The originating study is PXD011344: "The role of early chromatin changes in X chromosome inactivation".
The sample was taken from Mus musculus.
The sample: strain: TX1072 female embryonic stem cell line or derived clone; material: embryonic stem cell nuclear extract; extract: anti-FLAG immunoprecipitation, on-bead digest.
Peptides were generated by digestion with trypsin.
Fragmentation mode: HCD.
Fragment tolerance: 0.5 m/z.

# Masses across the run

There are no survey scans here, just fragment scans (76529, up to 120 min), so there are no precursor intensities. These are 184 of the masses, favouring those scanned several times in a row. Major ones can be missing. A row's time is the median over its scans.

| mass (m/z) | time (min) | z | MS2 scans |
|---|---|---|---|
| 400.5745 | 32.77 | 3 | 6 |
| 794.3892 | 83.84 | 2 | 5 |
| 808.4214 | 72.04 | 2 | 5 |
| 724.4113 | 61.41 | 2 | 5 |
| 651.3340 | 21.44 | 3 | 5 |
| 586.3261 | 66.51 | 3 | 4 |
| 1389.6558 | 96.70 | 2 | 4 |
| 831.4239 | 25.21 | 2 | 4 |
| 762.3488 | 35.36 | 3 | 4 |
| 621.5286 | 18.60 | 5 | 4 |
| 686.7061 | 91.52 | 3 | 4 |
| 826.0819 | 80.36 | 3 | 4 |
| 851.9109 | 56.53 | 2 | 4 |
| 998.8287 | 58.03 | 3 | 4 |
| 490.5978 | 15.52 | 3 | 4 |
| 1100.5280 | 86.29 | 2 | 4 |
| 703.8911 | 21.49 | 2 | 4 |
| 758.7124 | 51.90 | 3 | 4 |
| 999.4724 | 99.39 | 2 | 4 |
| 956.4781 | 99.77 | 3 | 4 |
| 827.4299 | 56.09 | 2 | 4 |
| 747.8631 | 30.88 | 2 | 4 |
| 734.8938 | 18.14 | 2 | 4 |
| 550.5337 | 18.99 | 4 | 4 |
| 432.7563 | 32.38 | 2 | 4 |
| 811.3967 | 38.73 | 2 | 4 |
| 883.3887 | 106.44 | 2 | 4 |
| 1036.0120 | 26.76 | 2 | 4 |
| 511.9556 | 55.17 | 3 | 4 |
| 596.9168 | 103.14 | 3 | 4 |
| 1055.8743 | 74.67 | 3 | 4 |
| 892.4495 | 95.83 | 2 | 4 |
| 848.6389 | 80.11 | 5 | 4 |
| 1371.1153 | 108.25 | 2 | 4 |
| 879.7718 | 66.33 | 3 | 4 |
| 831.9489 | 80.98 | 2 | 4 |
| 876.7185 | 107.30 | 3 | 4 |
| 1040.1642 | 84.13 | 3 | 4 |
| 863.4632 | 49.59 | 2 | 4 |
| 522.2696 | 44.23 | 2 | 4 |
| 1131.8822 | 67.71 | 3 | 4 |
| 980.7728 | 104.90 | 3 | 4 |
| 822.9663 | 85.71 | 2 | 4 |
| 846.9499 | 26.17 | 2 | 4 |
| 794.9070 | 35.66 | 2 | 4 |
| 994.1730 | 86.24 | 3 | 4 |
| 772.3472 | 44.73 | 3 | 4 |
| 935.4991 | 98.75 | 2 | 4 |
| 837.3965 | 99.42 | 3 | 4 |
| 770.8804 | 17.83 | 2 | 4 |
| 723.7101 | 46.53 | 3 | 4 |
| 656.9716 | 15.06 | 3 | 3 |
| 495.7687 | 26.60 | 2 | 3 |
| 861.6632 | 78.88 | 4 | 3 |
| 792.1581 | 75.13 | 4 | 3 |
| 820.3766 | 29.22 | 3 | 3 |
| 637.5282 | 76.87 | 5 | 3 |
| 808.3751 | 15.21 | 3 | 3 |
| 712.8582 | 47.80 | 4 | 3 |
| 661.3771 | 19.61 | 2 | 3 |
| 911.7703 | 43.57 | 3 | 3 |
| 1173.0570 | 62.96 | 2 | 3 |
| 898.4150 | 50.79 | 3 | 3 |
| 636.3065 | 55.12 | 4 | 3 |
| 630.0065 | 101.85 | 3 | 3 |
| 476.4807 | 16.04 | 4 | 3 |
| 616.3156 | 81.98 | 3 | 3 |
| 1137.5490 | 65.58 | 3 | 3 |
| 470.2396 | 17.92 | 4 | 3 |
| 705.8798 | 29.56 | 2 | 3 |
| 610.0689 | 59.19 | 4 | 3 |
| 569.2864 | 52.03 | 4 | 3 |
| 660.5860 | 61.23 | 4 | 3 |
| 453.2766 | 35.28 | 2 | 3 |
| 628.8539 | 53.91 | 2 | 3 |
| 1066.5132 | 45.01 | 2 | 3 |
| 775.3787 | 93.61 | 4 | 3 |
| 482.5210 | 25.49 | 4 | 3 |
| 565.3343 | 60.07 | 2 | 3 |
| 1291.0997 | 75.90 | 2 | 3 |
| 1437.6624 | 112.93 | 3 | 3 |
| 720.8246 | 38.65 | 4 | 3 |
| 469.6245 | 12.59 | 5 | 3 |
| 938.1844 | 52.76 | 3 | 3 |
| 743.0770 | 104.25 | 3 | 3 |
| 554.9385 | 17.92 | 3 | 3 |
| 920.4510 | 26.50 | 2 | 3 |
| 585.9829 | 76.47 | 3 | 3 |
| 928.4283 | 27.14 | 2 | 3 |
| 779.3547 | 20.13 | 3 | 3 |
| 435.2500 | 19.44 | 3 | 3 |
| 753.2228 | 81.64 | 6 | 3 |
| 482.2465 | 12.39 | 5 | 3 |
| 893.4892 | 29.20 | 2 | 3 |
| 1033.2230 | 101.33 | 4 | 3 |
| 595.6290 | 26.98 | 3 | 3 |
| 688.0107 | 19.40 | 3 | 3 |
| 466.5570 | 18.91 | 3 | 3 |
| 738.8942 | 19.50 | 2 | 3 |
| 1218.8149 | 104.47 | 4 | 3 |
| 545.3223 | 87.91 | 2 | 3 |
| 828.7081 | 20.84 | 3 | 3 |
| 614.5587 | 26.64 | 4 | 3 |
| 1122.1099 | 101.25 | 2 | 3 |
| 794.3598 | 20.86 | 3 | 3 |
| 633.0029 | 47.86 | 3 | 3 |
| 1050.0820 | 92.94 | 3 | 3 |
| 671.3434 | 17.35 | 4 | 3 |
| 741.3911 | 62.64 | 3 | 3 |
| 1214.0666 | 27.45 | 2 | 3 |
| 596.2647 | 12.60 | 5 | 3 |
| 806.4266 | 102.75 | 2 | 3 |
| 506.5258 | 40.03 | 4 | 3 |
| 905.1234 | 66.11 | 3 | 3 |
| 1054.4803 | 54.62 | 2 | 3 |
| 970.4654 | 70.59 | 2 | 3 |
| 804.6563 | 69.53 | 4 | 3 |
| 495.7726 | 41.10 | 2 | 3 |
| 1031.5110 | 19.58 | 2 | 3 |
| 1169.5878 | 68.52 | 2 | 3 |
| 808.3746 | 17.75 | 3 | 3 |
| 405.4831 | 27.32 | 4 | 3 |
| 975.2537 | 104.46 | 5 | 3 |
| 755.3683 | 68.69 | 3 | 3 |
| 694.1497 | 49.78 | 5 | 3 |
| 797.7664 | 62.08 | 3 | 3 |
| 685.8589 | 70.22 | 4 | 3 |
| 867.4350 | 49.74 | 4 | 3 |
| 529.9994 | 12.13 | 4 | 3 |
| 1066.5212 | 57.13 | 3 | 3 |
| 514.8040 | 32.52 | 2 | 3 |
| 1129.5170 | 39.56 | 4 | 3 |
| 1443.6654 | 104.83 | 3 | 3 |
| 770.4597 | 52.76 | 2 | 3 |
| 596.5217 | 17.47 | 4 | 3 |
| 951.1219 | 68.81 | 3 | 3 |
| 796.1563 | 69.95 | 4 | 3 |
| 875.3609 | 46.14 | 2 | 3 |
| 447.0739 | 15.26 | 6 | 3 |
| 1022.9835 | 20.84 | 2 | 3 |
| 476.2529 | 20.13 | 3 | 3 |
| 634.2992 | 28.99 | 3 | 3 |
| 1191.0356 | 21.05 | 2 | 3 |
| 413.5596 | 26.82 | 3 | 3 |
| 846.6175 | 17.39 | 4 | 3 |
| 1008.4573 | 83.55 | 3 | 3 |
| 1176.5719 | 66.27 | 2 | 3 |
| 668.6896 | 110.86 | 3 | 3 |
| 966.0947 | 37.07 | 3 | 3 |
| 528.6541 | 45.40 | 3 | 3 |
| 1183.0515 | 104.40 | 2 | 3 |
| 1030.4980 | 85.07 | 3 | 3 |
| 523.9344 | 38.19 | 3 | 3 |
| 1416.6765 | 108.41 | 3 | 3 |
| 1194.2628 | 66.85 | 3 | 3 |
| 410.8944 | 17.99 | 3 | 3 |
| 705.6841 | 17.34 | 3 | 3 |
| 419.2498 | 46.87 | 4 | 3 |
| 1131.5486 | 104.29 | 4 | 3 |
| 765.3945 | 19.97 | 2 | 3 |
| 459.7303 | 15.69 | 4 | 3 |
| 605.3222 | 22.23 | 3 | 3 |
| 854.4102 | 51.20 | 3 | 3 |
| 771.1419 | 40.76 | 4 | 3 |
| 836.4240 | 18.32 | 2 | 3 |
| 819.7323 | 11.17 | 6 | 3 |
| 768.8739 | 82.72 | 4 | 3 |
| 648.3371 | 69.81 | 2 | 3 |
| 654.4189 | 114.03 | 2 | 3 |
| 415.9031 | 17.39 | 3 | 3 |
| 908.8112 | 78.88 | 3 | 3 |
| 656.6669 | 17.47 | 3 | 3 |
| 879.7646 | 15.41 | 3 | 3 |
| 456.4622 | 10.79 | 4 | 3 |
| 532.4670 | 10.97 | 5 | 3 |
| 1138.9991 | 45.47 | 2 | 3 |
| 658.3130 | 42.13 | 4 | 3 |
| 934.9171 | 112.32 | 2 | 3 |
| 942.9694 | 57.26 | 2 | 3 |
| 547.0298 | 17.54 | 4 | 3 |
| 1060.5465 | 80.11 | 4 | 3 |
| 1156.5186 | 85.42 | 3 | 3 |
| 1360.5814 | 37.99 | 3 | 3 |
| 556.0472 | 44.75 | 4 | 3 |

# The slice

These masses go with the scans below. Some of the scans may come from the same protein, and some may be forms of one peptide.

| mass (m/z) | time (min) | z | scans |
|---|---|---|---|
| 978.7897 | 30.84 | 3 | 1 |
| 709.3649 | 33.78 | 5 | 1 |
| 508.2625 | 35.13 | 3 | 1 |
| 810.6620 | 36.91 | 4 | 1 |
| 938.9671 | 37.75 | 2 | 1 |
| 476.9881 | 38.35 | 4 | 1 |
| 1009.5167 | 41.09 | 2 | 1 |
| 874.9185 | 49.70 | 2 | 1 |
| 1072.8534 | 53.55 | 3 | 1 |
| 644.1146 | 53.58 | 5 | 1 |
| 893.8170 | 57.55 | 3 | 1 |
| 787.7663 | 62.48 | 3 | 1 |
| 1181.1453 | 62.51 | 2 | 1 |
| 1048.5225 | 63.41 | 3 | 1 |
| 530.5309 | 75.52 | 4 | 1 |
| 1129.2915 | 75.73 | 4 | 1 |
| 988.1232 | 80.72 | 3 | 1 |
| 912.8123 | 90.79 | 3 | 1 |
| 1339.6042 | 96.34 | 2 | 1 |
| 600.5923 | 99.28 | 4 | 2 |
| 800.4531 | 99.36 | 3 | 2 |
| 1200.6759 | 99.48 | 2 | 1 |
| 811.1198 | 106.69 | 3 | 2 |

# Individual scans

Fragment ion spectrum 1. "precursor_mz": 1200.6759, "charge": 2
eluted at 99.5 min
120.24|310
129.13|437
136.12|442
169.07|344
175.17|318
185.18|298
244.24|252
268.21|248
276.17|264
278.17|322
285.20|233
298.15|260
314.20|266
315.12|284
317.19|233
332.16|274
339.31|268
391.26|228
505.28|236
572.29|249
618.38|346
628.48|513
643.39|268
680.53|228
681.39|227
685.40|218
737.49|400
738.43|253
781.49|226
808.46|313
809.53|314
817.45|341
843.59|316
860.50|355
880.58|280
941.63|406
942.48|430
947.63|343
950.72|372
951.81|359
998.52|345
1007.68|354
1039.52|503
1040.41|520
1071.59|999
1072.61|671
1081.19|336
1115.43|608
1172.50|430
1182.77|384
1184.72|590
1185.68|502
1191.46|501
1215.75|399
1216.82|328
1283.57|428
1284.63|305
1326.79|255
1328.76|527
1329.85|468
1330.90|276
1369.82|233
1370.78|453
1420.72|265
Best candidate: GLPLKEVLEHVIPELNVQCLR via the M+1 peak
Confidence: 0.95
Protein: Signal-induced proliferation-associated 1-like protein 1 (Sipa1l1, Q8C0T5)
Explained peaks: 175.17 -> y1 +R, 391.26 -> y3 +CL, 618.38 -> y5 +VQ, 1071.59 -> y9, 1184.72 -> y10 +I, 1283.57 -> y11 +V, 1420.72 -> y12 +H, 1115.43 -> y19++, 268.21 -> b3 +GLP, 737.49 -> b7, 1215.75 -> b11, 1328.76 -> b12 +I, 1191.46 -> precursor-H2O++, 1072.61 -> y9 13C, 1185.68 -> y10 13C, 1216.82 -> b11 13C, 1284.63 -> y11 13C, 1329.85 -> b12 13C

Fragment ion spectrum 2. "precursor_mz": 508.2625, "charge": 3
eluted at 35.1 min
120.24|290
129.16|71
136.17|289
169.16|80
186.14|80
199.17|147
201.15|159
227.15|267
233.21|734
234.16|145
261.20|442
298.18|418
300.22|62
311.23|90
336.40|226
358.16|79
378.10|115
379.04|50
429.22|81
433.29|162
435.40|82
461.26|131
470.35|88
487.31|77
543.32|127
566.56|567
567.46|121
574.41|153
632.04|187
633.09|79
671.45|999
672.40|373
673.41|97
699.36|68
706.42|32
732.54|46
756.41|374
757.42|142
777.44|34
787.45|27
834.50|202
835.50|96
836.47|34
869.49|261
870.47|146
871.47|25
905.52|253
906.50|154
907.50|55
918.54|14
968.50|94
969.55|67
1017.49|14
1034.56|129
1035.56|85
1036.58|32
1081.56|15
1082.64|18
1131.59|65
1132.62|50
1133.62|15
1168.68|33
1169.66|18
Best candidate: FLMPEAYPSSPRK
Confidence: 0.99
Protein: Signal-induced proliferation-associated 1-like protein 1 (Sipa1l1, Q8C0T5)
Explained peaks: 487.31 -> y4, 574.41 -> y5 +S, 671.45 -> y6 +P, 834.50 -> y7 +Y, 905.52 -> y8 +A, 1034.56 -> y9 +E, 1131.59 -> y10 +P, 566.56 -> y10++, 378.10 -> y10+++, 632.04 -> y11++ +M, 261.20 -> b2 +FL, 129.16 -> y1-H2O, 470.35 -> y4-NH3, 233.21 -> a2, 461.26 -> a4, 336.40 -> y6++ or b6-H2O++, 136.17 -> immonium Y, 672.40 -> y6 13C, 835.50 -> y7 13C, 906.50 -> y8 13C, 1035.56 -> y9 13C, 1132.62 -> y10 13C

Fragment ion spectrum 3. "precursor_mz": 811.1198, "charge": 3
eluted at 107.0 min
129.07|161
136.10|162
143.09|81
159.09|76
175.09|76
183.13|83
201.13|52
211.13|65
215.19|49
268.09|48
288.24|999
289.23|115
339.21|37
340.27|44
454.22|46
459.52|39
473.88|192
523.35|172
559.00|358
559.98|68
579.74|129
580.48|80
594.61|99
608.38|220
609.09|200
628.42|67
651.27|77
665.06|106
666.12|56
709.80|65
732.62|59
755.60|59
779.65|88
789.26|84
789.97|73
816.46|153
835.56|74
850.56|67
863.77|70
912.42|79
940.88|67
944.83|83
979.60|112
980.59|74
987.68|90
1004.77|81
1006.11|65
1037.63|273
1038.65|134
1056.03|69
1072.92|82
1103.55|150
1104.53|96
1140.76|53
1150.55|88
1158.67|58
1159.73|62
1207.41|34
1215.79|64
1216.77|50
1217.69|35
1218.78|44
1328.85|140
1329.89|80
Best candidate: GLPLKEVLEHVIPELNVQC(+31.99)LR
Confidence: 0.75
Could also be: anything else, 0.25
Protein: Signal-induced proliferation-associated 1-like protein 1 (Sipa1l1, Q8C0T5), if the peptide is right
Explained peaks: 175.09 -> y1 +R, 288.24 -> y2 +L, 1103.55 -> y9, 609.09 -> y10++ +I, 268.09 -> b3 +GLP, 850.56 -> b8, 979.60 -> b9 +E, 559.00 -> b10++ +H, 1215.79 -> b11 +V, 608.38 -> b11++, 1328.85 -> b12 +I, 665.06 -> b12++, 1072.92 -> b19++, 143.09 -> a2, 980.59 -> b9 13C, 1104.53 -> y9 13C, 1329.89 -> b12 13C

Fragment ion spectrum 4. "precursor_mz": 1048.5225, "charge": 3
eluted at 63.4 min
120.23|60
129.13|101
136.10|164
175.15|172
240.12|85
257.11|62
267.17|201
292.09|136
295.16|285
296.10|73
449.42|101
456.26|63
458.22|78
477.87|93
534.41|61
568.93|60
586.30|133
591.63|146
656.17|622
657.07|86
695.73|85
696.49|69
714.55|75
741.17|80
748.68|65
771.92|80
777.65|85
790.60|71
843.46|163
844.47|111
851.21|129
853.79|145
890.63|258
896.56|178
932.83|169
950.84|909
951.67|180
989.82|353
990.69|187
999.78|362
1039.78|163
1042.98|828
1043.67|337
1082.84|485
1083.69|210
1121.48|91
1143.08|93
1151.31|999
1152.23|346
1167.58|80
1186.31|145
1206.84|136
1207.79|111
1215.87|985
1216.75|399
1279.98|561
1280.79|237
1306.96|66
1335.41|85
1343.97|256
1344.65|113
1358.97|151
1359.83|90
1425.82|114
Best candidate: FFYQKEHWNYFGADENLGPVAVSIRR
Confidence: 0.99
Protein: Signal-induced proliferation-associated 1-like protein 1 (Sipa1l1, Q8C0T5)
Explained peaks: 175.15 -> y1 +R, 449.42 -> y8++, 477.87 -> y9++ +G, 534.41 -> y10++ +L, 591.63 -> y11++ +N, 656.17 -> y12++ +E, 1425.82 -> y13 +D, 777.65 -> y15++ +GA, 989.82 -> y18++ +NYF, 1082.84 -> y19++ +W, 1151.31 -> y20++ +H, 1215.87 -> y21++ +E, 1279.98 -> y22++ +K, 853.79 -> y22+++, 1343.97 -> y23++ +Q, 950.84 -> y24+++ +Y, 999.78 -> y25+++ +F, 295.16 -> b2 +FF, 458.22 -> b3 +Y, 586.30 -> b4 +Q, 714.55 -> b5 +K, 843.46 -> b6 +E, 1306.96 -> b22++, 1206.84 -> y21-H2O++, 267.17 -> a2, 851.21 -> y16++ or b13-H2O++, 1042.98 -> precursor-H2O+++, 136.10 -> immonium Y, 844.47 -> b6 13C

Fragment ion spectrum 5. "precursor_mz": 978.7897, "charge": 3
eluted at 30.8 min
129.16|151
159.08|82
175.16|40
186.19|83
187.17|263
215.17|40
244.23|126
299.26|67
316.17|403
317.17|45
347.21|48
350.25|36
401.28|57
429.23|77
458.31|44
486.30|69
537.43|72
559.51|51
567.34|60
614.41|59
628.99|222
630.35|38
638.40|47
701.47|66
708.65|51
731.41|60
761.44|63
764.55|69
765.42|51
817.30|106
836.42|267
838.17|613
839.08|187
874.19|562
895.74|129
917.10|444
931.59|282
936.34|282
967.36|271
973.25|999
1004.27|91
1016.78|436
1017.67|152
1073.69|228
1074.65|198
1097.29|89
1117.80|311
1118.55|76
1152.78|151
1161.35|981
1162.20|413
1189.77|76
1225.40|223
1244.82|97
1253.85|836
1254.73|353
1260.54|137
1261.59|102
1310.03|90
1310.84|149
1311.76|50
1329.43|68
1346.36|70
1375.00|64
Best candidate: GEELGKSSDLEDNRSEDSVRPWTCPK
Confidence: 0.99
Protein: Signal-induced proliferation-associated 1-like protein 1 (Sipa1l1, Q8C0T5)
Explained peaks: 244.23 -> y2 +PK, 347.21 -> y3 +C, 731.41 -> y6 +PWT, 1073.69 -> y9 +SVR, 537.43 -> y9++, 838.17 -> y14++, 895.74 -> y15++ +D, 1016.78 -> y17++ +LE, 1117.80 -> y19++ +SD, 1161.35 -> y20++ +S, 1225.40 -> y21++ +K, 817.30 -> y21+++, 1253.85 -> y22++ +G, 836.42 -> y22+++, 1310.03 -> y23++ +L, 1375.00 -> y24++ +E, 917.10 -> y24+++, 187.17 -> b2 +GE, 316.17 -> b3 +E, 429.23 -> b4 +L, 486.30 -> b5 +G, 614.41 -> b6 +K, 701.47 -> b7 +S, 1260.54 -> b12, 931.59 -> b17++, 1346.36 -> b24++, 129.16 -> y1-H2O, 401.28 -> a4, 458.31 -> a5, 874.19 -> b16++ or y23+++, 973.25 -> precursor-H2O+++, 1261.59 -> b12 13C

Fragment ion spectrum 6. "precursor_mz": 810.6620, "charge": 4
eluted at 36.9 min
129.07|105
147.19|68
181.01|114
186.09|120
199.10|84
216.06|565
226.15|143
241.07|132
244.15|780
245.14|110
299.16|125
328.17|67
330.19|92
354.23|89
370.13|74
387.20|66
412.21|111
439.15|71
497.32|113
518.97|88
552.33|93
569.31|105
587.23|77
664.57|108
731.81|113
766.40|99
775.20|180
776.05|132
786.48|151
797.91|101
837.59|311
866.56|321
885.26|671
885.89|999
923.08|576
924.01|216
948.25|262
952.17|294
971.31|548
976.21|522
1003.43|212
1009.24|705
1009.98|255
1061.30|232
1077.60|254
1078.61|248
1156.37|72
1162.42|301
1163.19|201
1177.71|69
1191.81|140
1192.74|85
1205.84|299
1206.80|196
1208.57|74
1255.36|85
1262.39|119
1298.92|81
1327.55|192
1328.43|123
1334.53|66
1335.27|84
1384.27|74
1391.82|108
Best candidate: SQNGSLGSSVMAAVGPPRSEGPHHITSTPGVPK
Confidence: 0.99
Protein: Signal-induced proliferation-associated 1-like protein 1 (Sipa1l1, Q8C0T5)
Explained peaks: 147.19 -> y1 +K, 244.15 -> y2 +P, 497.32 -> y5 +PGV, 786.48 -> y8 +TST, 518.97 -> y10++ +HI, 664.57 -> y13++ +GPH, 976.21 -> y19++, 1061.30 -> y21++ +AV, 1162.42 -> y23++ +MA, 1255.36 -> y25++ +SV, 837.59 -> y25+++, 1298.92 -> y26++ +S, 866.56 -> y26+++, 885.26 -> y27+++ +G, 923.08 -> y28+++ +L, 952.17 -> y29+++ +S, 971.31 -> y30+++ +G, 1009.24 -> y31+++ +N, 216.06 -> b2 +SQ, 330.19 -> b3 +N, 387.20 -> b4 +G, 587.23 -> b6 +SL, 129.07 -> y1-H2O, 226.15 -> y2-H2O, 199.10 -> b2-NH3, 370.13 -> b4-NH3, 569.31 -> b6-H2O, 775.20 -> y23+++ or b24-H2O+++, 1327.55 -> y13 or y27++

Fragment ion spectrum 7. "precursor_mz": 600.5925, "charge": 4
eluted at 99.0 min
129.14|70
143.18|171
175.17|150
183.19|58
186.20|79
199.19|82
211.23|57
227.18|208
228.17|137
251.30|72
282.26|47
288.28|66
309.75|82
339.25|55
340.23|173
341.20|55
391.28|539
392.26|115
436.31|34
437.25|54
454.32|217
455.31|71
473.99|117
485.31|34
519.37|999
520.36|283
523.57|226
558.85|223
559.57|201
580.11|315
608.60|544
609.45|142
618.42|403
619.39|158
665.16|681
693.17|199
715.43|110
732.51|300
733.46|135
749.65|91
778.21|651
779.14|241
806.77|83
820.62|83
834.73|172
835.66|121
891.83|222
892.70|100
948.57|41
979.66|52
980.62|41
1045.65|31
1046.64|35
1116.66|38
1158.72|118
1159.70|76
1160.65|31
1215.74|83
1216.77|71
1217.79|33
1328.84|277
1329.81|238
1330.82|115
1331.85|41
Best candidate: GLPLKEVLEHVIPELNVQCLR
Confidence: 0.99
Protein: Signal-induced proliferation-associated 1-like protein 1 (Sipa1l1, Q8C0T5)
Explained peaks: 175.17 -> y1 +R, 288.28 -> y2 +L, 391.28 -> y3 +C, 519.37 -> y4 +Q, 618.42 -> y5 +V, 309.75 -> y5++, 732.51 -> y6 +N, 979.66 -> b9, 1116.66 -> b10 +H, 558.85 -> b10++, 1215.74 -> b11 +V, 608.60 -> b11++, 1328.84 -> b12 +I, 665.16 -> b12++, 778.21 -> b14++ +PE, 834.73 -> b15++ +L, 891.83 -> b16++ +N, 715.43 -> y6-NH3, 143.18 -> a2, 392.26 -> y3 13C, 520.36 -> y4 13C, 619.39 -> y5 13C, 733.46 -> y6 13C, 980.62 -> b9 13C, 1216.77 -> b11 13C, 1329.81 -> b12 13C

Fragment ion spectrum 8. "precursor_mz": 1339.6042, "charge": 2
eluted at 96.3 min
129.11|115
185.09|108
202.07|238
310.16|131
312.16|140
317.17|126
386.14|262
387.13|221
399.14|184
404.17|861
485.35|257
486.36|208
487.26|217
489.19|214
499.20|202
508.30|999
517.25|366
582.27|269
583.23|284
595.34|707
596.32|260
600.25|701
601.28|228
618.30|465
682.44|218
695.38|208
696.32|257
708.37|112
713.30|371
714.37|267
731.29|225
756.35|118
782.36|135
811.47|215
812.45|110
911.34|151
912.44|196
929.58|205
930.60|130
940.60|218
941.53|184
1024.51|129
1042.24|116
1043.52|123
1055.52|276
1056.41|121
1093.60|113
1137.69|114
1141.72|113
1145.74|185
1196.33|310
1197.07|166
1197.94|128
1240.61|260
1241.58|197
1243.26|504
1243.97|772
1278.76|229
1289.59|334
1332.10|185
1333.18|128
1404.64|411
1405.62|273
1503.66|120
Best candidate: SNSDITISELDVDSFDECISPTYK
Confidence: 0.99
Protein: Signal-induced proliferation-associated 1-like protein 1 (Sipa1l1, Q8C0T5)
Explained peaks: 310.16 -> y2 +YK, 508.30 -> y4 +PT, 595.34 -> y5 +S, 708.37 -> y6 +I, 811.47 -> y7 +C, 940.60 -> y8 +E, 1055.52 -> y9 +D, 1289.59 -> y11 +SF, 1404.64 -> y12 +D, 1503.66 -> y13 +V, 202.07 -> b2 +SN, 404.17 -> b4 +SD, 517.25 -> b5 +I, 618.30 -> b6 +T, 731.29 -> b7 +I, 129.11 -> y1-H2O, 185.09 -> b2-NH3, 386.14 -> b4-H2O, 499.20 -> b5-H2O, 600.25 -> b6-H2O, 713.30 -> b7-H2O, 929.58 -> b9-H2O, 1043.52 -> b10-NH3, 489.19 -> a5, 596.32 -> y5 13C, 812.45 -> y7 13C, 930.60 -> b9-H2O 13C, 1056.41 -> y9 13C, 1405.62 -> y12 13C

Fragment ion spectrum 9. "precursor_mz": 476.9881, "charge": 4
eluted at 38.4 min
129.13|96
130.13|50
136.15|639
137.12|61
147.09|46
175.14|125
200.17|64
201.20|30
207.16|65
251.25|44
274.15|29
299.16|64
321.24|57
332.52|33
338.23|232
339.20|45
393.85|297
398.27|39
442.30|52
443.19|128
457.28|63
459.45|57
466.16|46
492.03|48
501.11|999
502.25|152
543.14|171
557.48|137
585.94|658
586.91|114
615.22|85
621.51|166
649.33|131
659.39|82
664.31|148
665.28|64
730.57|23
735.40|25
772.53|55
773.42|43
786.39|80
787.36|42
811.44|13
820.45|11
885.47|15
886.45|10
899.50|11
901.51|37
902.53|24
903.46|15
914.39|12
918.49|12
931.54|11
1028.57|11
Best candidate: RYTVEHVDLGAYYYR
Confidence: 0.99
Protein: Signal-induced proliferation-associated 1-like protein 1 (Sipa1l1, Q8C0T5)
Explained peaks: 175.14 -> y1 +R, 338.23 -> y2 +Y, 251.25 -> y3++ +Y, 664.31 -> y4 +Y, 735.40 -> y5 +A, 649.33 -> b5, 786.39 -> b6 +H, 393.85 -> b6++, 885.47 -> b7 +V, 443.19 -> b7++, 557.48 -> b9++ +DL, 585.94 -> b10++ +G, 621.51 -> b11++ +A, 321.24 -> y2-NH3, 129.13 -> a1, 501.11 -> y3 or b8++, 136.15 -> immonium Y, 665.28 -> y4 13C, 787.36 -> b6 13C, 886.45 -> b7 13C

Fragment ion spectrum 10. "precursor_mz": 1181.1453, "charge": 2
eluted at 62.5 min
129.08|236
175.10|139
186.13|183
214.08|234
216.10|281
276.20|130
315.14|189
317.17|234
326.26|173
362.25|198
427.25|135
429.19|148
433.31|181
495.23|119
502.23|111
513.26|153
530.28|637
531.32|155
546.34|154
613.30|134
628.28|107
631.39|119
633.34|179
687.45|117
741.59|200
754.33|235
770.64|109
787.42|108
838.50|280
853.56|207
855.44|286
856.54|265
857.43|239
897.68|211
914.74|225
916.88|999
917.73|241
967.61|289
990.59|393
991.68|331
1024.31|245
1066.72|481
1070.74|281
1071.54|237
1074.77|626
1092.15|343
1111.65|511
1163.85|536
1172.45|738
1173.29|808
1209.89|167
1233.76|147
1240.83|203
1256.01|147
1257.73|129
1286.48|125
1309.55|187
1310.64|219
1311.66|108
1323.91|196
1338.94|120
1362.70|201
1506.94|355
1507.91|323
Best candidate: NVTNTPIDPSGKFPFISLASKK
Confidence: 0.99
Protein: Signal-induced proliferation-associated 1-like protein 1 (Sipa1l1, Q8C0T5)
Explained peaks: 362.25 -> y3 +SKK, 433.31 -> y4 +A, 546.34 -> y5 +L, 633.34 -> y6 +S, 990.59 -> y9 +PFI, 1506.94 -> y14, 916.88 -> y17++ +PID, 1024.31 -> y19++ +NT, 1074.77 -> y20++ +T, 214.08 -> b2 +NV, 315.14 -> b3 +T, 429.19 -> b4 +N, 530.28 -> b5 +T, 855.44 -> b8 +PID, 129.08 -> y1-H2O, 513.26 -> b5-NH3, 838.50 -> b8-NH3, 186.13 -> a2, 502.23 -> a5, 1172.45 -> precursor-H2O++, 531.32 -> b5 13C, 1507.91 -> y14 13C

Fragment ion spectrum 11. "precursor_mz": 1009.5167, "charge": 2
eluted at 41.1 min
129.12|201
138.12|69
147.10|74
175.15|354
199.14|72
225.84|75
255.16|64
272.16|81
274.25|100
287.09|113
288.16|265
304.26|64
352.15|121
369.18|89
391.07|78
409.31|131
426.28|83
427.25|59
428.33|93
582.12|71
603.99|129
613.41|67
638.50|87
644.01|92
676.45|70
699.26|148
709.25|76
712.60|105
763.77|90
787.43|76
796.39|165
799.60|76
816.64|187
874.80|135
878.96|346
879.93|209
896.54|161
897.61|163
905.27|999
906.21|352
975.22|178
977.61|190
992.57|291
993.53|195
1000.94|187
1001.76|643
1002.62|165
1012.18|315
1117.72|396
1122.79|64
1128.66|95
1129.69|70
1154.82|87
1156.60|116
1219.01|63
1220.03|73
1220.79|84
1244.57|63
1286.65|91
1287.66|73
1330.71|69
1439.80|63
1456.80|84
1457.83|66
Best candidate: FRSQNGSLGSSVMAAVGPPR
Confidence: 0.99
Protein: Signal-induced proliferation-associated 1-like protein 1 (Sipa1l1, Q8C0T5)
Explained peaks: 175.15 -> y1 +R, 272.16 -> y2 +P, 369.18 -> y3 +P, 426.28 -> y4 +G, 897.61 -> y9, 1128.66 -> y12 +GSS, 304.26 -> b2 +FR, 391.07 -> b3 +S, 1220.79 -> b12, 676.45 -> b13++ +M, 255.16 -> y2-NH3, 352.15 -> y3-NH3, 409.31 -> y4-NH3, 287.09 -> b2-NH3, 1129.69 -> y12 13C

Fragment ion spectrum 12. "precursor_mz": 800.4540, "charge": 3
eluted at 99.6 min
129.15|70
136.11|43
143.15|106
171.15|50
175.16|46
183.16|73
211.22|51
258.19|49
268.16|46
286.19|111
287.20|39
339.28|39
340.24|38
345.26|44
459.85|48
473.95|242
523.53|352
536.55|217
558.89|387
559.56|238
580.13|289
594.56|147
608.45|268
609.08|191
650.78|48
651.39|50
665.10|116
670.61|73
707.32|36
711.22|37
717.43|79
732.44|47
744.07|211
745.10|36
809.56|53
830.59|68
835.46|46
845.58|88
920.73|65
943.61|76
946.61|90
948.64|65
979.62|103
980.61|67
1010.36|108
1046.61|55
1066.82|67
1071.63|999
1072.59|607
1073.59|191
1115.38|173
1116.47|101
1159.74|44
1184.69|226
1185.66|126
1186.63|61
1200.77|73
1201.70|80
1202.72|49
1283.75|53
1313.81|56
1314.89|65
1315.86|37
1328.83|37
The same neutral mass as scan 7, at another charge. The peaks in common include that scan's b9, b10++, b11++, b12, b12++, y1 and y6.
Best candidate: GLPLKEVLEHVIPELNVQCLR
Confidence: 0.99
Protein: Signal-induced proliferation-associated 1-like protein 1 (Sipa1l1, Q8C0T5)
Explained peaks: 175.16 -> y1 +R, 732.44 -> y6, 845.58 -> y7 +L, 1071.63 -> y9 +PE, 536.55 -> y9++, 1184.69 -> y10 +I, 1283.75 -> y11 +V, 1010.36 -> y17++, 1066.82 -> y18++ +L, 1115.38 -> y19++ +P, 744.07 -> y19+++, 171.15 -> b2 +GL, 268.16 -> b3 +P, 979.62 -> b9, 558.89 -> b10++ +H, 608.45 -> b11++ +V, 1328.83 -> b12 +I, 665.10 -> b12++, 143.15 -> a2, 980.61 -> b9 13C, 1072.59 -> y9 13C, 1185.66 -> y10 13C

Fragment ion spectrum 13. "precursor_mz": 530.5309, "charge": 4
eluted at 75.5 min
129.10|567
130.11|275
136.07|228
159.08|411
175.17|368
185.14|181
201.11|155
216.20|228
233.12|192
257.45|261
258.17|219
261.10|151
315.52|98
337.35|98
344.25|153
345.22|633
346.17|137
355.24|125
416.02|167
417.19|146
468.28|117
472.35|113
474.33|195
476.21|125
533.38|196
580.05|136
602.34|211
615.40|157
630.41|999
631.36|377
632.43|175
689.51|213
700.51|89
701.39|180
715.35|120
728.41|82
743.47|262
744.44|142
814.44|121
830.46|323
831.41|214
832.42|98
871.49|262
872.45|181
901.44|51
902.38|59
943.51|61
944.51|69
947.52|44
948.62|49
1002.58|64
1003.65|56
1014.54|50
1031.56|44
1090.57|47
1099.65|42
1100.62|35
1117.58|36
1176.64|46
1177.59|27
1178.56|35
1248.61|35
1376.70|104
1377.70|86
Best candidate: SKPYPGAELSSMGAIVWAVR
Confidence: 0.99
Protein: Signal-induced proliferation-associated 1-like protein 1 (Sipa1l1, Q8C0T5)
Explained peaks: 175.17 -> y1 +R, 345.22 -> y3 +AV, 630.41 -> y5 +VW, 743.47 -> y6 +I, 814.44 -> y7 +A, 871.49 -> y8 +G, 1002.58 -> y9 +M, 1176.64 -> y11 +SS, 216.20 -> b2 +SK, 476.21 -> b4 +PY, 701.39 -> b7 +PGA, 830.46 -> b8 +E, 416.02 -> b8++, 943.51 -> b9 +L, 472.35 -> b9++, 1117.58 -> b11 +SS, 1248.61 -> b12 +M, 1376.70 -> b14 +GA, 580.05 -> y11-H2O++, 1099.65 -> b11-H2O, 602.34 -> a6, 136.07 -> immonium Y, 159.08 -> immonium W, 631.36 -> y5 13C, 744.44 -> y6 13C, 831.41 -> b8 13C, 872.45 -> y8 13C, 1100.62 -> b11-H2O 13C, 1177.59 -> y11 13C, 1377.70 -> b14 13C

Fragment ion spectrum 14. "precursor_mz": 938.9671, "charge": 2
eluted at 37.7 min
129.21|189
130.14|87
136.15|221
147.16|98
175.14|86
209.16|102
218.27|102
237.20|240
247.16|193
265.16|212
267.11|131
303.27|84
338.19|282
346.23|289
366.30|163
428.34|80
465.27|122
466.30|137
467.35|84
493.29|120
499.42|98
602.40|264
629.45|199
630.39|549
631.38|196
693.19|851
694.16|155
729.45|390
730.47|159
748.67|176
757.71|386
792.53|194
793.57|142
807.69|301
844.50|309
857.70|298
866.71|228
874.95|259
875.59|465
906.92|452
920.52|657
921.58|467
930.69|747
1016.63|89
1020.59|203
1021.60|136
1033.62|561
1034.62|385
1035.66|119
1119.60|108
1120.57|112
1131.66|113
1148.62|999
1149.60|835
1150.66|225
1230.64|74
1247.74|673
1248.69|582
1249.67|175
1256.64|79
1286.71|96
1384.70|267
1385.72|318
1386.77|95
Best candidate: YTVEHVDLGAYYYRK
Confidence: 0.99
Protein: Signal-induced proliferation-associated 1-like protein 1 (Sipa1l1, Q8C0T5)
Explained peaks: 147.16 -> y1 +K, 303.27 -> y2 +R, 466.30 -> y3 +Y, 629.45 -> y4 +Y, 792.53 -> y5 +Y, 920.52 -> y7 +GA, 1033.62 -> y8 +L, 1148.62 -> y9 +D, 1247.74 -> y10 +V, 1384.70 -> y11 +H, 693.19 -> y11++, 757.71 -> y12++ +E, 857.70 -> y14++ +TV, 265.16 -> b2 +YT, 493.29 -> b4 +VE, 630.39 -> b5 +H, 729.45 -> b6 +V, 844.50 -> b7 +D, 129.21 -> y1-H2O, 1016.63 -> y8-NH3, 1131.66 -> y9-NH3, 247.16 -> b2-H2O, 346.23 -> b3-H2O, 237.20 -> a2, 465.27 -> a4, 602.40 -> a5, 631.38 -> b5 13C, 730.47 -> b6 13C, 921.58 -> y7 13C, 1034.62 -> y8 13C, 1149.60 -> y9 13C

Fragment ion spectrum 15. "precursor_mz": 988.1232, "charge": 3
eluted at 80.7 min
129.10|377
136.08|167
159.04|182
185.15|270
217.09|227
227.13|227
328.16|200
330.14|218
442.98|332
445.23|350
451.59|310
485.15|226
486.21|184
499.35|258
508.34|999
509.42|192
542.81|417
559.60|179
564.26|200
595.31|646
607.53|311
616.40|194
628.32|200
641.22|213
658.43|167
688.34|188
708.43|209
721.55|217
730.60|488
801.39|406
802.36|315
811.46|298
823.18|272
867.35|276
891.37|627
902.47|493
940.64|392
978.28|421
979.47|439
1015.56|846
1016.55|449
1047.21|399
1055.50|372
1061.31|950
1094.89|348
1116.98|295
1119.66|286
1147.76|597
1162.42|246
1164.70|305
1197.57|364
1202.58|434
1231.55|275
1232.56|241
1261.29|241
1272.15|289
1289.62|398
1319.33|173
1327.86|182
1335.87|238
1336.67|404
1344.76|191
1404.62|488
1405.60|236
Relative to scan 8, this peptide measures about 284.15 Da heavier. Shared peaks include that scan's y4, y5, y6, y7, y8, y9, y11 and y12. Moved by the same mass: scan 8's b4 to 688.34 (b6 here), b5 to 801.39 (b7 here), b6 to 902.47 (b8 here), b7 to 1015.56 (b9 here).
Best candidate: QRSNSDITISELDVDSFDECISPTYK
Confidence: 0.98
Protein: Signal-induced proliferation-associated 1-like protein 1 (Sipa1l1, Q8C0T5)
Explained peaks: 508.34 -> y4, 595.31 -> y5 +S, 708.43 -> y6 +I, 811.46 -> y7 +C, 940.64 -> y8 +E, 1055.50 -> y9 +D, 1202.58 -> y10 +F, 1289.62 -> y11 +S, 1404.62 -> y12 +D, 688.34 -> b6, 801.39 -> b7 +I, 902.47 -> b8 +T, 1015.56 -> b9 +I, 1231.55 -> b11 +SE, 616.40 -> b11++, 1344.76 -> b12 +L, 730.60 -> b13++ +D, 129.10 -> y1-H2O, 721.55 -> b13-H2O++, 136.08 -> immonium Y, 509.42 -> y4 13C, 1016.55 -> b9 13C, 1232.56 -> b11 13C, 1405.60 -> y12 13C

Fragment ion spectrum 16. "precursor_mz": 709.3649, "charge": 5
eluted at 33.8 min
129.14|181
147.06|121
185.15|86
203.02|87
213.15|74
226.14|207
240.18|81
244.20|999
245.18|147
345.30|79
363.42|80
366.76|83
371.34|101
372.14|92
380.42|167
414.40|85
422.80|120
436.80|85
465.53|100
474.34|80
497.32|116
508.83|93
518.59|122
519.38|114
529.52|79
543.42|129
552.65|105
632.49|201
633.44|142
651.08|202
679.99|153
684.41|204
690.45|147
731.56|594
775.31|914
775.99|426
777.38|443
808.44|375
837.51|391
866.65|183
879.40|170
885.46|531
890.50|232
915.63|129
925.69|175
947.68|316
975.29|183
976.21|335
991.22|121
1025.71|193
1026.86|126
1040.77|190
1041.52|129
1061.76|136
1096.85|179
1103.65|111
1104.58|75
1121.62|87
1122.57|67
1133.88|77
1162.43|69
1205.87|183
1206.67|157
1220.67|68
Relative to scan 6, the neutral mass is about 303.17 Da heavier. Recurring here: scan 6's y1, y2, y5, y19++, y23++, y25+++ and y27+++. Moved by the same mass: that scan's b4 to 690.45 (b6 here), b6 to 890.50 (b8 here).
Best candidate: FRSQNGSLGSSVMAAVGPPRSEGPHHITSTPGVPK
Confidence: 0.99
Protein: Signal-induced proliferation-associated 1-like protein 1 (Sipa1l1, Q8C0T5)
Explained peaks: 147.06 -> y1 +K, 244.20 -> y2 +P, 497.32 -> y5 +PGV, 976.21 -> y19++, 1025.71 -> y20++ +V, 684.41 -> y20+++, 1096.85 -> y22++ +AA, 731.56 -> y22+++, 1162.43 -> y23++ +M, 775.31 -> y23+++, 808.44 -> y24+++ +V, 837.51 -> y25+++ +S, 885.46 -> y27+++ +GS, 690.45 -> b6, 777.38 -> b7 +S, 890.50 -> b8 +L, 474.34 -> b9++ +G, 1121.62 -> b11 +SS, 1220.67 -> b12 +V, 129.14 -> y1-H2O, 226.14 -> y2-H2O, 1103.65 -> b11-H2O, 363.42 -> a3, 947.68 -> y18++ or b9, 1122.57 -> b11 13C

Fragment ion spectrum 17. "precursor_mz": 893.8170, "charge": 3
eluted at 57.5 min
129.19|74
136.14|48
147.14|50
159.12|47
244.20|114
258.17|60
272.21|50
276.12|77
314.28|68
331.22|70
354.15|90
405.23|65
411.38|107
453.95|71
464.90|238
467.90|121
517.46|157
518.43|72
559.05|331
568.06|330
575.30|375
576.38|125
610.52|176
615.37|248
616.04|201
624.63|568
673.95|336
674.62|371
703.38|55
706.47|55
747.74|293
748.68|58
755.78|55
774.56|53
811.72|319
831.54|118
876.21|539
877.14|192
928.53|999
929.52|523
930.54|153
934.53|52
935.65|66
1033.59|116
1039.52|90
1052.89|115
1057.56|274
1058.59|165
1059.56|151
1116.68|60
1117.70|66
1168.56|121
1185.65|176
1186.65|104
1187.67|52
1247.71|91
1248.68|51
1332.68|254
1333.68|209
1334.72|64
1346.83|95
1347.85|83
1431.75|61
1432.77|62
Best candidate: KRHIGNDIVTIVFQEPGAQPFSPK via the M+1 peak
Confidence: 0.85
Could also be: anything else, 0.15
Protein: Signal-induced proliferation-associated 1-like protein 1 (Sipa1l1, Q8C0T5)
Explained peaks: 147.14 -> y1 +K, 244.20 -> y2 +P, 331.22 -> y3 +S, 575.30 -> y5 +PF, 703.38 -> y6 +Q, 774.56 -> y7 +A, 831.54 -> y8 +G, 928.53 -> y9 +P, 464.90 -> y9++, 1057.56 -> y10 +E, 1185.65 -> y11 +Q, 1332.68 -> y12 +F, 1431.75 -> y13 +V, 706.47 -> b6, 354.15 -> b6++, 411.38 -> b7++ +D, 934.53 -> b8 +I, 467.90 -> b8++, 1033.59 -> b9 +V, 568.06 -> b10++ +T, 1247.71 -> b11 +I, 624.63 -> b11++, 1346.83 -> b12 +V, 673.95 -> b12++, 747.74 -> b13++ +F, 811.72 -> b14++ +Q, 876.21 -> b15++ +E, 1052.89 -> b19++, 129.19 -> y1-H2O, 314.28 -> y3-NH3, 1039.52 -> y10-H2O, 1168.56 -> y11-NH3, 405.23 -> b3-NH3, 1116.68 -> b10-H2O, 1117.70 -> b10-NH3, 517.46 -> b9++ or b4-H2O, 576.38 -> y5 13C, 1058.59 -> y10 13C, 1186.65 -> y11 13C, 1248.68 -> b11 13C, 1333.68 -> y12 13C, 1347.85 -> b12 13C, 1432.77 -> y13 13C

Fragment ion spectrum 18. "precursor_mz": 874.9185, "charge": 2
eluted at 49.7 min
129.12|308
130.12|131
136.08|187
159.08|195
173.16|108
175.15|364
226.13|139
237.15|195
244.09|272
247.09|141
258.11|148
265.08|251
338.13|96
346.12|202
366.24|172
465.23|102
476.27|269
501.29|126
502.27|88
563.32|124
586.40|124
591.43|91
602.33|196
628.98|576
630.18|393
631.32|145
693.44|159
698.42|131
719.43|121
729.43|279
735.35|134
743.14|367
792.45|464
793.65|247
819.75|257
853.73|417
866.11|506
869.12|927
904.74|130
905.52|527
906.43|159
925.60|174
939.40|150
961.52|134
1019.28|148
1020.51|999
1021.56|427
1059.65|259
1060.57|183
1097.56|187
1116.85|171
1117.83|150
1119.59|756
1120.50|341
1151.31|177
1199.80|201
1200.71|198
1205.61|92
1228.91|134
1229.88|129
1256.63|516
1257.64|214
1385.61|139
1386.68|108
Relative to scan 14, this peptide measures about 128.10 Da lighter. Shared peaks include scan 14's b2 and b6. Shifted by that mass: scan 14's y2 to 175.15 (y1 here), y3 to 338.13 (y2 here), y4 to 501.29 (y3 here), y7 to 792.45 (y6 here), y8 to 905.52 (y7 here).
Best candidate: YTVEHVDLGAYYYR
Confidence: 0.99
Protein: Signal-induced proliferation-associated 1-like protein 1 (Sipa1l1, Q8C0T5)
Explained peaks: 175.15 -> y1 +R, 338.13 -> y2 +Y, 501.29 -> y3 +Y, 735.35 -> y5 +AY, 792.45 -> y6 +G, 905.52 -> y7 +L, 1020.51 -> y8 +D, 1119.59 -> y9 +V, 1256.63 -> y10 +H, 628.98 -> y10++, 1385.61 -> y11 +E, 693.44 -> y11++, 743.14 -> y12++ +V, 265.08 -> b2 +YT, 729.43 -> b6, 247.09 -> b2-H2O, 346.12 -> b3-H2O, 939.40 -> b8-H2O, 237.15 -> a2, 465.23 -> a4, 602.33 -> a5, 866.11 -> precursor-H2O++, 793.65 -> y6 13C, 906.43 -> y7 13C, 1021.56 -> y8 13C, 1120.50 -> y9 13C, 1257.64 -> y10 13C, 1386.68 -> y11 13C

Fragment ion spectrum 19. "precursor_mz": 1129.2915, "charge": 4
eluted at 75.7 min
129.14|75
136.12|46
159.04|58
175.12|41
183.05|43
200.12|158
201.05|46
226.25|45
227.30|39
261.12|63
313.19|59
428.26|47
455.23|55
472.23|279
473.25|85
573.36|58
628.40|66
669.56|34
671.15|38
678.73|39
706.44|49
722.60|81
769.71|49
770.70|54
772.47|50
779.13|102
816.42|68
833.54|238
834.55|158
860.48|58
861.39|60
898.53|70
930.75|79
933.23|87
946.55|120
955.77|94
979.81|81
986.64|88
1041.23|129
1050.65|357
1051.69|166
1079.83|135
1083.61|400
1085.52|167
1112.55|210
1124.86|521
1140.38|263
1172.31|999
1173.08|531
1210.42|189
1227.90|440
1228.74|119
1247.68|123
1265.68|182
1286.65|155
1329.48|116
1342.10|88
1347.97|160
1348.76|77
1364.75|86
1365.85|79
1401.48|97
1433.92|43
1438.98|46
Best candidate: AQLDTKTDSTGTHSLYTTYKDYEIMFHVSTMLPYTPNNK via the M+2 peak
Confidence: 0.90
Protein: Signal-induced proliferation-associated 1-like protein 1 (Sipa1l1, Q8C0T5)
Explained peaks: 261.12 -> y2 +NK, 472.23 -> y4 +PN, 573.36 -> y5 +T, 833.54 -> y7 +PY, 946.55 -> y8 +L, 1265.68 -> y11 +STM, 1364.75 -> y12 +V, 200.12 -> b2 +AQ, 313.19 -> b3 +L, 428.26 -> b4 +D, 722.60 -> b14++, 779.13 -> b15++ +L, 860.48 -> b16++ +Y, 955.77 -> b25+++, 1050.65 -> b27+++ +FH, 1083.61 -> b28+++ +V, 1112.55 -> b29+++ +S, 1347.97 -> b35+++, 129.14 -> y1-H2O, 455.23 -> y4-NH3, 816.42 -> y7-NH3, 1247.68 -> y11-H2O, 183.05 -> b2-NH3, 136.12 -> immonium Y, 473.25 -> y4 13C, 834.55 -> y7 13C, 1365.85 -> y12 13C

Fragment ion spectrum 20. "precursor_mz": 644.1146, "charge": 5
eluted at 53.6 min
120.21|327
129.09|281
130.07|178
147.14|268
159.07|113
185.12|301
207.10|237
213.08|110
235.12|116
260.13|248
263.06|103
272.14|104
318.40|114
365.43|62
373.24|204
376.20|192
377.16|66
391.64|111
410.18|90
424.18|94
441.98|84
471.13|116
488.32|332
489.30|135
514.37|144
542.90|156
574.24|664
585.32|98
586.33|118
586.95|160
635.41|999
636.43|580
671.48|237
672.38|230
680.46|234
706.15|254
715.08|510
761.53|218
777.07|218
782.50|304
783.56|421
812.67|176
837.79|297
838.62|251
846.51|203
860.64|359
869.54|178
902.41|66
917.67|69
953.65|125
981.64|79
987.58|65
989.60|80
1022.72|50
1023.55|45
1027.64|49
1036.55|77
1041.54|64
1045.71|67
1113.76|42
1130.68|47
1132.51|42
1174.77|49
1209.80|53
Best candidate: SGPSLHREYGSTSSIDKQGTSGDSFFDLLK
Confidence: 0.99
Protein: Signal-induced proliferation-associated 1-like protein 1 (Sipa1l1, Q8C0T5)
Explained peaks: 147.14 -> y1 +K, 260.13 -> y2 +L, 373.24 -> y3 +L, 488.32 -> y4 +D, 635.41 -> y5 +F, 318.40 -> y5++, 782.50 -> y6 +F, 869.54 -> y7 +S, 1041.54 -> y9 +GD, 1027.64 -> b9, 514.37 -> b9++, 542.90 -> b10++ +G, 586.33 -> b11++ +S, 680.46 -> b13++ +TS, 837.79 -> b16++ +SID, 902.41 -> b17++ +K, 1174.77 -> b23++, 783.56 -> b23+++, 812.67 -> b24+++ +S, 129.09 -> y1-H2O, 846.51 -> b8-H2O, 120.21 -> immonium F, 489.30 -> y4 13C

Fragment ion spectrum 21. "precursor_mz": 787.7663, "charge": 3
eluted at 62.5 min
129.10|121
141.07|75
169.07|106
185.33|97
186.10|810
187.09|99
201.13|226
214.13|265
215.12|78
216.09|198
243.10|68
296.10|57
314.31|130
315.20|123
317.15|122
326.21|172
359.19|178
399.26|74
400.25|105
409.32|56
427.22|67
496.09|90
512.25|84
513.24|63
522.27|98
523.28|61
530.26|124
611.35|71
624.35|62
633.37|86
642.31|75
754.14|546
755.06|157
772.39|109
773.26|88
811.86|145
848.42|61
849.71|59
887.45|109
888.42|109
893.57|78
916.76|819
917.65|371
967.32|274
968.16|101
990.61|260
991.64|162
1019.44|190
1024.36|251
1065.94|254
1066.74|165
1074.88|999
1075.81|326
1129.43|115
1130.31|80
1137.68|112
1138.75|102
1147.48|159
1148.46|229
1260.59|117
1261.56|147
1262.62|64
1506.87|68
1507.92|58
Same neutral mass as scan 10, at another charge and at about the same time. The peaks in common include scan 10's b2, b5, y6, y9, y14, y17++, y19++ and y20++.
Best candidate: NVTNTPIDPSGKFPFISLASKK
Confidence: 0.90
Protein: Signal-induced proliferation-associated 1-like protein 1 (Sipa1l1, Q8C0T5)
Explained peaks: 633.37 -> y6, 317.15 -> y6++, 893.57 -> y8 +FI, 990.61 -> y9 +P, 496.09 -> y9++, 1137.68 -> y10 +F, 1506.87 -> y14, 754.14 -> y14++, 811.86 -> y15++ +D, 916.76 -> y17++ +PI, 611.35 -> y17+++, 967.32 -> y18++ +T, 1024.36 -> y19++ +N, 1074.88 -> y20++ +T, 214.13 -> b2 +NV, 530.26 -> b5 +TNT, 314.31 -> b6++ +P, 129.10 -> y1-H2O, 624.35 -> y11-H2O++, 512.25 -> b5-H2O, 186.10 -> a2, 991.64 -> y9 13C, 1138.75 -> y10 13C, 1507.92 -> y14 13C

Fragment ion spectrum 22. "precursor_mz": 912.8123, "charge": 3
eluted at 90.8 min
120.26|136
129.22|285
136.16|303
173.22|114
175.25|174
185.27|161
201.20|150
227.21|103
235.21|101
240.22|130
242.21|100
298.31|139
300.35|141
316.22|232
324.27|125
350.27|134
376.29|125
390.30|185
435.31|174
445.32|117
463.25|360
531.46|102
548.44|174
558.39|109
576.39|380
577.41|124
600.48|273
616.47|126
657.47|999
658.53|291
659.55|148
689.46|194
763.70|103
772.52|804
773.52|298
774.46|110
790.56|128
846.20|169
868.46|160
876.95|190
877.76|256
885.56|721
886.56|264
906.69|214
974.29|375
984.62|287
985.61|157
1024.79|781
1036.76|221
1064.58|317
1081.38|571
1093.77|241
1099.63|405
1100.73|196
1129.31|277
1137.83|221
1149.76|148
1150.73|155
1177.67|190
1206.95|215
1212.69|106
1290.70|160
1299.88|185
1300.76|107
Best candidate: LSDFLITGGGKGSGFSLDVIDGPISQR
Confidence: 0.99
Protein: Signal-induced proliferation-associated 1-like protein 1 (Sipa1l1, Q8C0T5)
Explained peaks: 175.25 -> y1 +R, 390.30 -> y3 +SQ, 600.48 -> y5 +PI, 657.47 -> y6 +G, 772.52 -> y7 +D, 885.56 -> y8 +I, 984.62 -> y9 +V, 1099.63 -> y10 +D, 1212.69 -> y11 +L, 1299.88 -> y12 +S, 974.29 -> y20++, 1024.79 -> y21++ +T, 1081.38 -> y22++ +I, 1137.83 -> y23++ +L, 846.20 -> y25+++ +DF, 201.20 -> b2 +LS, 316.22 -> b3 +D, 463.25 -> b4 +F, 576.39 -> b5 +L, 689.46 -> b6 +I, 790.56 -> b7 +T, 1290.70 -> b14, 876.95 -> b18++, 445.32 -> b4-H2O, 558.39 -> b5-H2O, 173.22 -> a2, 435.31 -> a4, 120.26 -> immonium F, 577.41 -> b5 13C, 658.53 -> y6 13C, 773.52 -> y7 13C, 985.61 -> y9 13C, 1100.73 -> y10 13C, 1300.76 -> y12 13C

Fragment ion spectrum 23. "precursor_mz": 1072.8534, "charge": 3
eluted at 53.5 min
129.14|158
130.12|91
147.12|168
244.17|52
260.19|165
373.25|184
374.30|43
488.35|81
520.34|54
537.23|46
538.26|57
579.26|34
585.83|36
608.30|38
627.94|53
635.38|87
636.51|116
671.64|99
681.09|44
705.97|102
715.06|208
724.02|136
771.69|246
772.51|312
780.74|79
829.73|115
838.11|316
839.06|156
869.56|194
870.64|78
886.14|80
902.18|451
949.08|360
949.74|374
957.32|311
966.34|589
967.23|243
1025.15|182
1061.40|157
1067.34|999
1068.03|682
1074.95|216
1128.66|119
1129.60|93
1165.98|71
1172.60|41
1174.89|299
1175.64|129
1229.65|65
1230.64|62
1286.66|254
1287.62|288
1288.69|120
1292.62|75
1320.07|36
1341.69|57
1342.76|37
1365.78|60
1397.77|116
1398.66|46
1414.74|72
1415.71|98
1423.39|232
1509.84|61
The same neutral mass as scan 20, in a different charge state and at about the same time. Recurring here: that scan's b17++, b23++, y1, y2, y3, y4, y5 and y7.
Best candidate: SGPSLHREYGSTSSIDKQGTSGDSFFDLLK
Confidence: 0.99
Protein: Signal-induced proliferation-associated 1-like protein 1 (Sipa1l1, Q8C0T5)
Explained peaks: 147.12 -> y1 +K, 260.19 -> y2 +L, 373.25 -> y3 +L, 488.35 -> y4 +D, 635.38 -> y5 +F, 869.56 -> y7 +SF, 1128.66 -> y10 +SGD, 1229.65 -> y11 +T, 1286.66 -> y12 +G, 1414.74 -> y13 +Q, 829.73 -> y15++ +DK, 886.14 -> y16++ +I, 1025.15 -> y28+++, 579.26 -> b6, 724.02 -> b14++, 838.11 -> b16++ +ID, 902.18 -> b17++ +K, 966.34 -> b18++ +Q, 1174.89 -> b23++, 949.08 -> b27+++, 129.14 -> y1-H2O, 1341.69 -> b13-H2O, 374.30 -> y3 13C, 870.64 -> y7 13C, 1129.60 -> y10 13C, 1230.64 -> y11 13C, 1342.76 -> b13-H2O 13C

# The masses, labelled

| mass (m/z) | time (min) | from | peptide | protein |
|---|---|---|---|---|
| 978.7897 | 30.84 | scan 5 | GEELGKSSDLEDNRSEDSVRPWTCPK | Sipa1l1 |
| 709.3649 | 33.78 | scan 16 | FRSQNGSLGSSVMAAVGPPRSEGPHHITSTPGVPK | Sipa1l1 |
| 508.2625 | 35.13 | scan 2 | FLMPEAYPSSPRK | Sipa1l1 |
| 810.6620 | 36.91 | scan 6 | SQNGSLGSSVMAAVGPPRSEGPHHITSTPGVPK | Sipa1l1 |
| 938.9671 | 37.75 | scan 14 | YTVEHVDLGAYYYRK | Sipa1l1 |
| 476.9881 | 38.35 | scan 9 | RYTVEHVDLGAYYYR | Sipa1l1 |
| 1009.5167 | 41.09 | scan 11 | FRSQNGSLGSSVMAAVGPPR | Sipa1l1 |
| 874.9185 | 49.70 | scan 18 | YTVEHVDLGAYYYR | Sipa1l1 |
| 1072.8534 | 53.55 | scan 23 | SGPSLHREYGSTSSIDKQGTSGDSFFDLLK | Sipa1l1 |
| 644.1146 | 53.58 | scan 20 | SGPSLHREYGSTSSIDKQGTSGDSFFDLLK | Sipa1l1 |
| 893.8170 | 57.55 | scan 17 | KRHIGNDIVTIVFQEPGAQPFSPK via the M+1 peak | Sipa1l1 |
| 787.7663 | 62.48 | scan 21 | NVTNTPIDPSGKFPFISLASKK | Sipa1l1 |
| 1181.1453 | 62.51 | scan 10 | NVTNTPIDPSGKFPFISLASKK | Sipa1l1 |
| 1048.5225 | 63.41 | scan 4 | FFYQKEHWNYFGADENLGPVAVSIRR | Sipa1l1 |
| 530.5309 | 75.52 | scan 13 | SKPYPGAELSSMGAIVWAVR | Sipa1l1 |
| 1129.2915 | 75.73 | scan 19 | AQLDTKTDSTGTHSLYTTYKDYEIMFHVSTMLPYTPNNK via the M+2 peak | Sipa1l1 |
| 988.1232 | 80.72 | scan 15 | QRSNSDITISELDVDSFDECISPTYK | Sipa1l1 |
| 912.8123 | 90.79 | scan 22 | LSDFLITGGGKGSGFSLDVIDGPISQR | Sipa1l1 |
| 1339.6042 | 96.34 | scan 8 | SNSDITISELDVDSFDECISPTYK | Sipa1l1 |
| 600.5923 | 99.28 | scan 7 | GLPLKEVLEHVIPELNVQCLR | Sipa1l1 |
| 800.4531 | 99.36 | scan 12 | GLPLKEVLEHVIPELNVQCLR | Sipa1l1 |
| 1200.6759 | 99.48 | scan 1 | GLPLKEVLEHVIPELNVQCLR via the M+1 peak | Sipa1l1 |
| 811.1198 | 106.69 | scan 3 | GLPLKEVLEHVIPELNVQC(+31.99)LR (uncertain) | Sipa1l1, if the peptide is right |

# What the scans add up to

- Scans 1, 2, 4, 5, 6, 7, 8, 9, 10, 11, 12, 13, 14, 15, 16, 17, 18, 19, 20, 21, 22 and 23: 18 peptides of Signal-induced proliferation-associated 1-like protein 1 (Sipa1l1, Q8C0T5). These scans cover residues 39-73, 153-165, 172-227, 243-269, 304-329, 479-520, 567-587, 659-697, 703-726, 820-841 and 845-864 of its 1782 residues. Scan 3 may belong here too.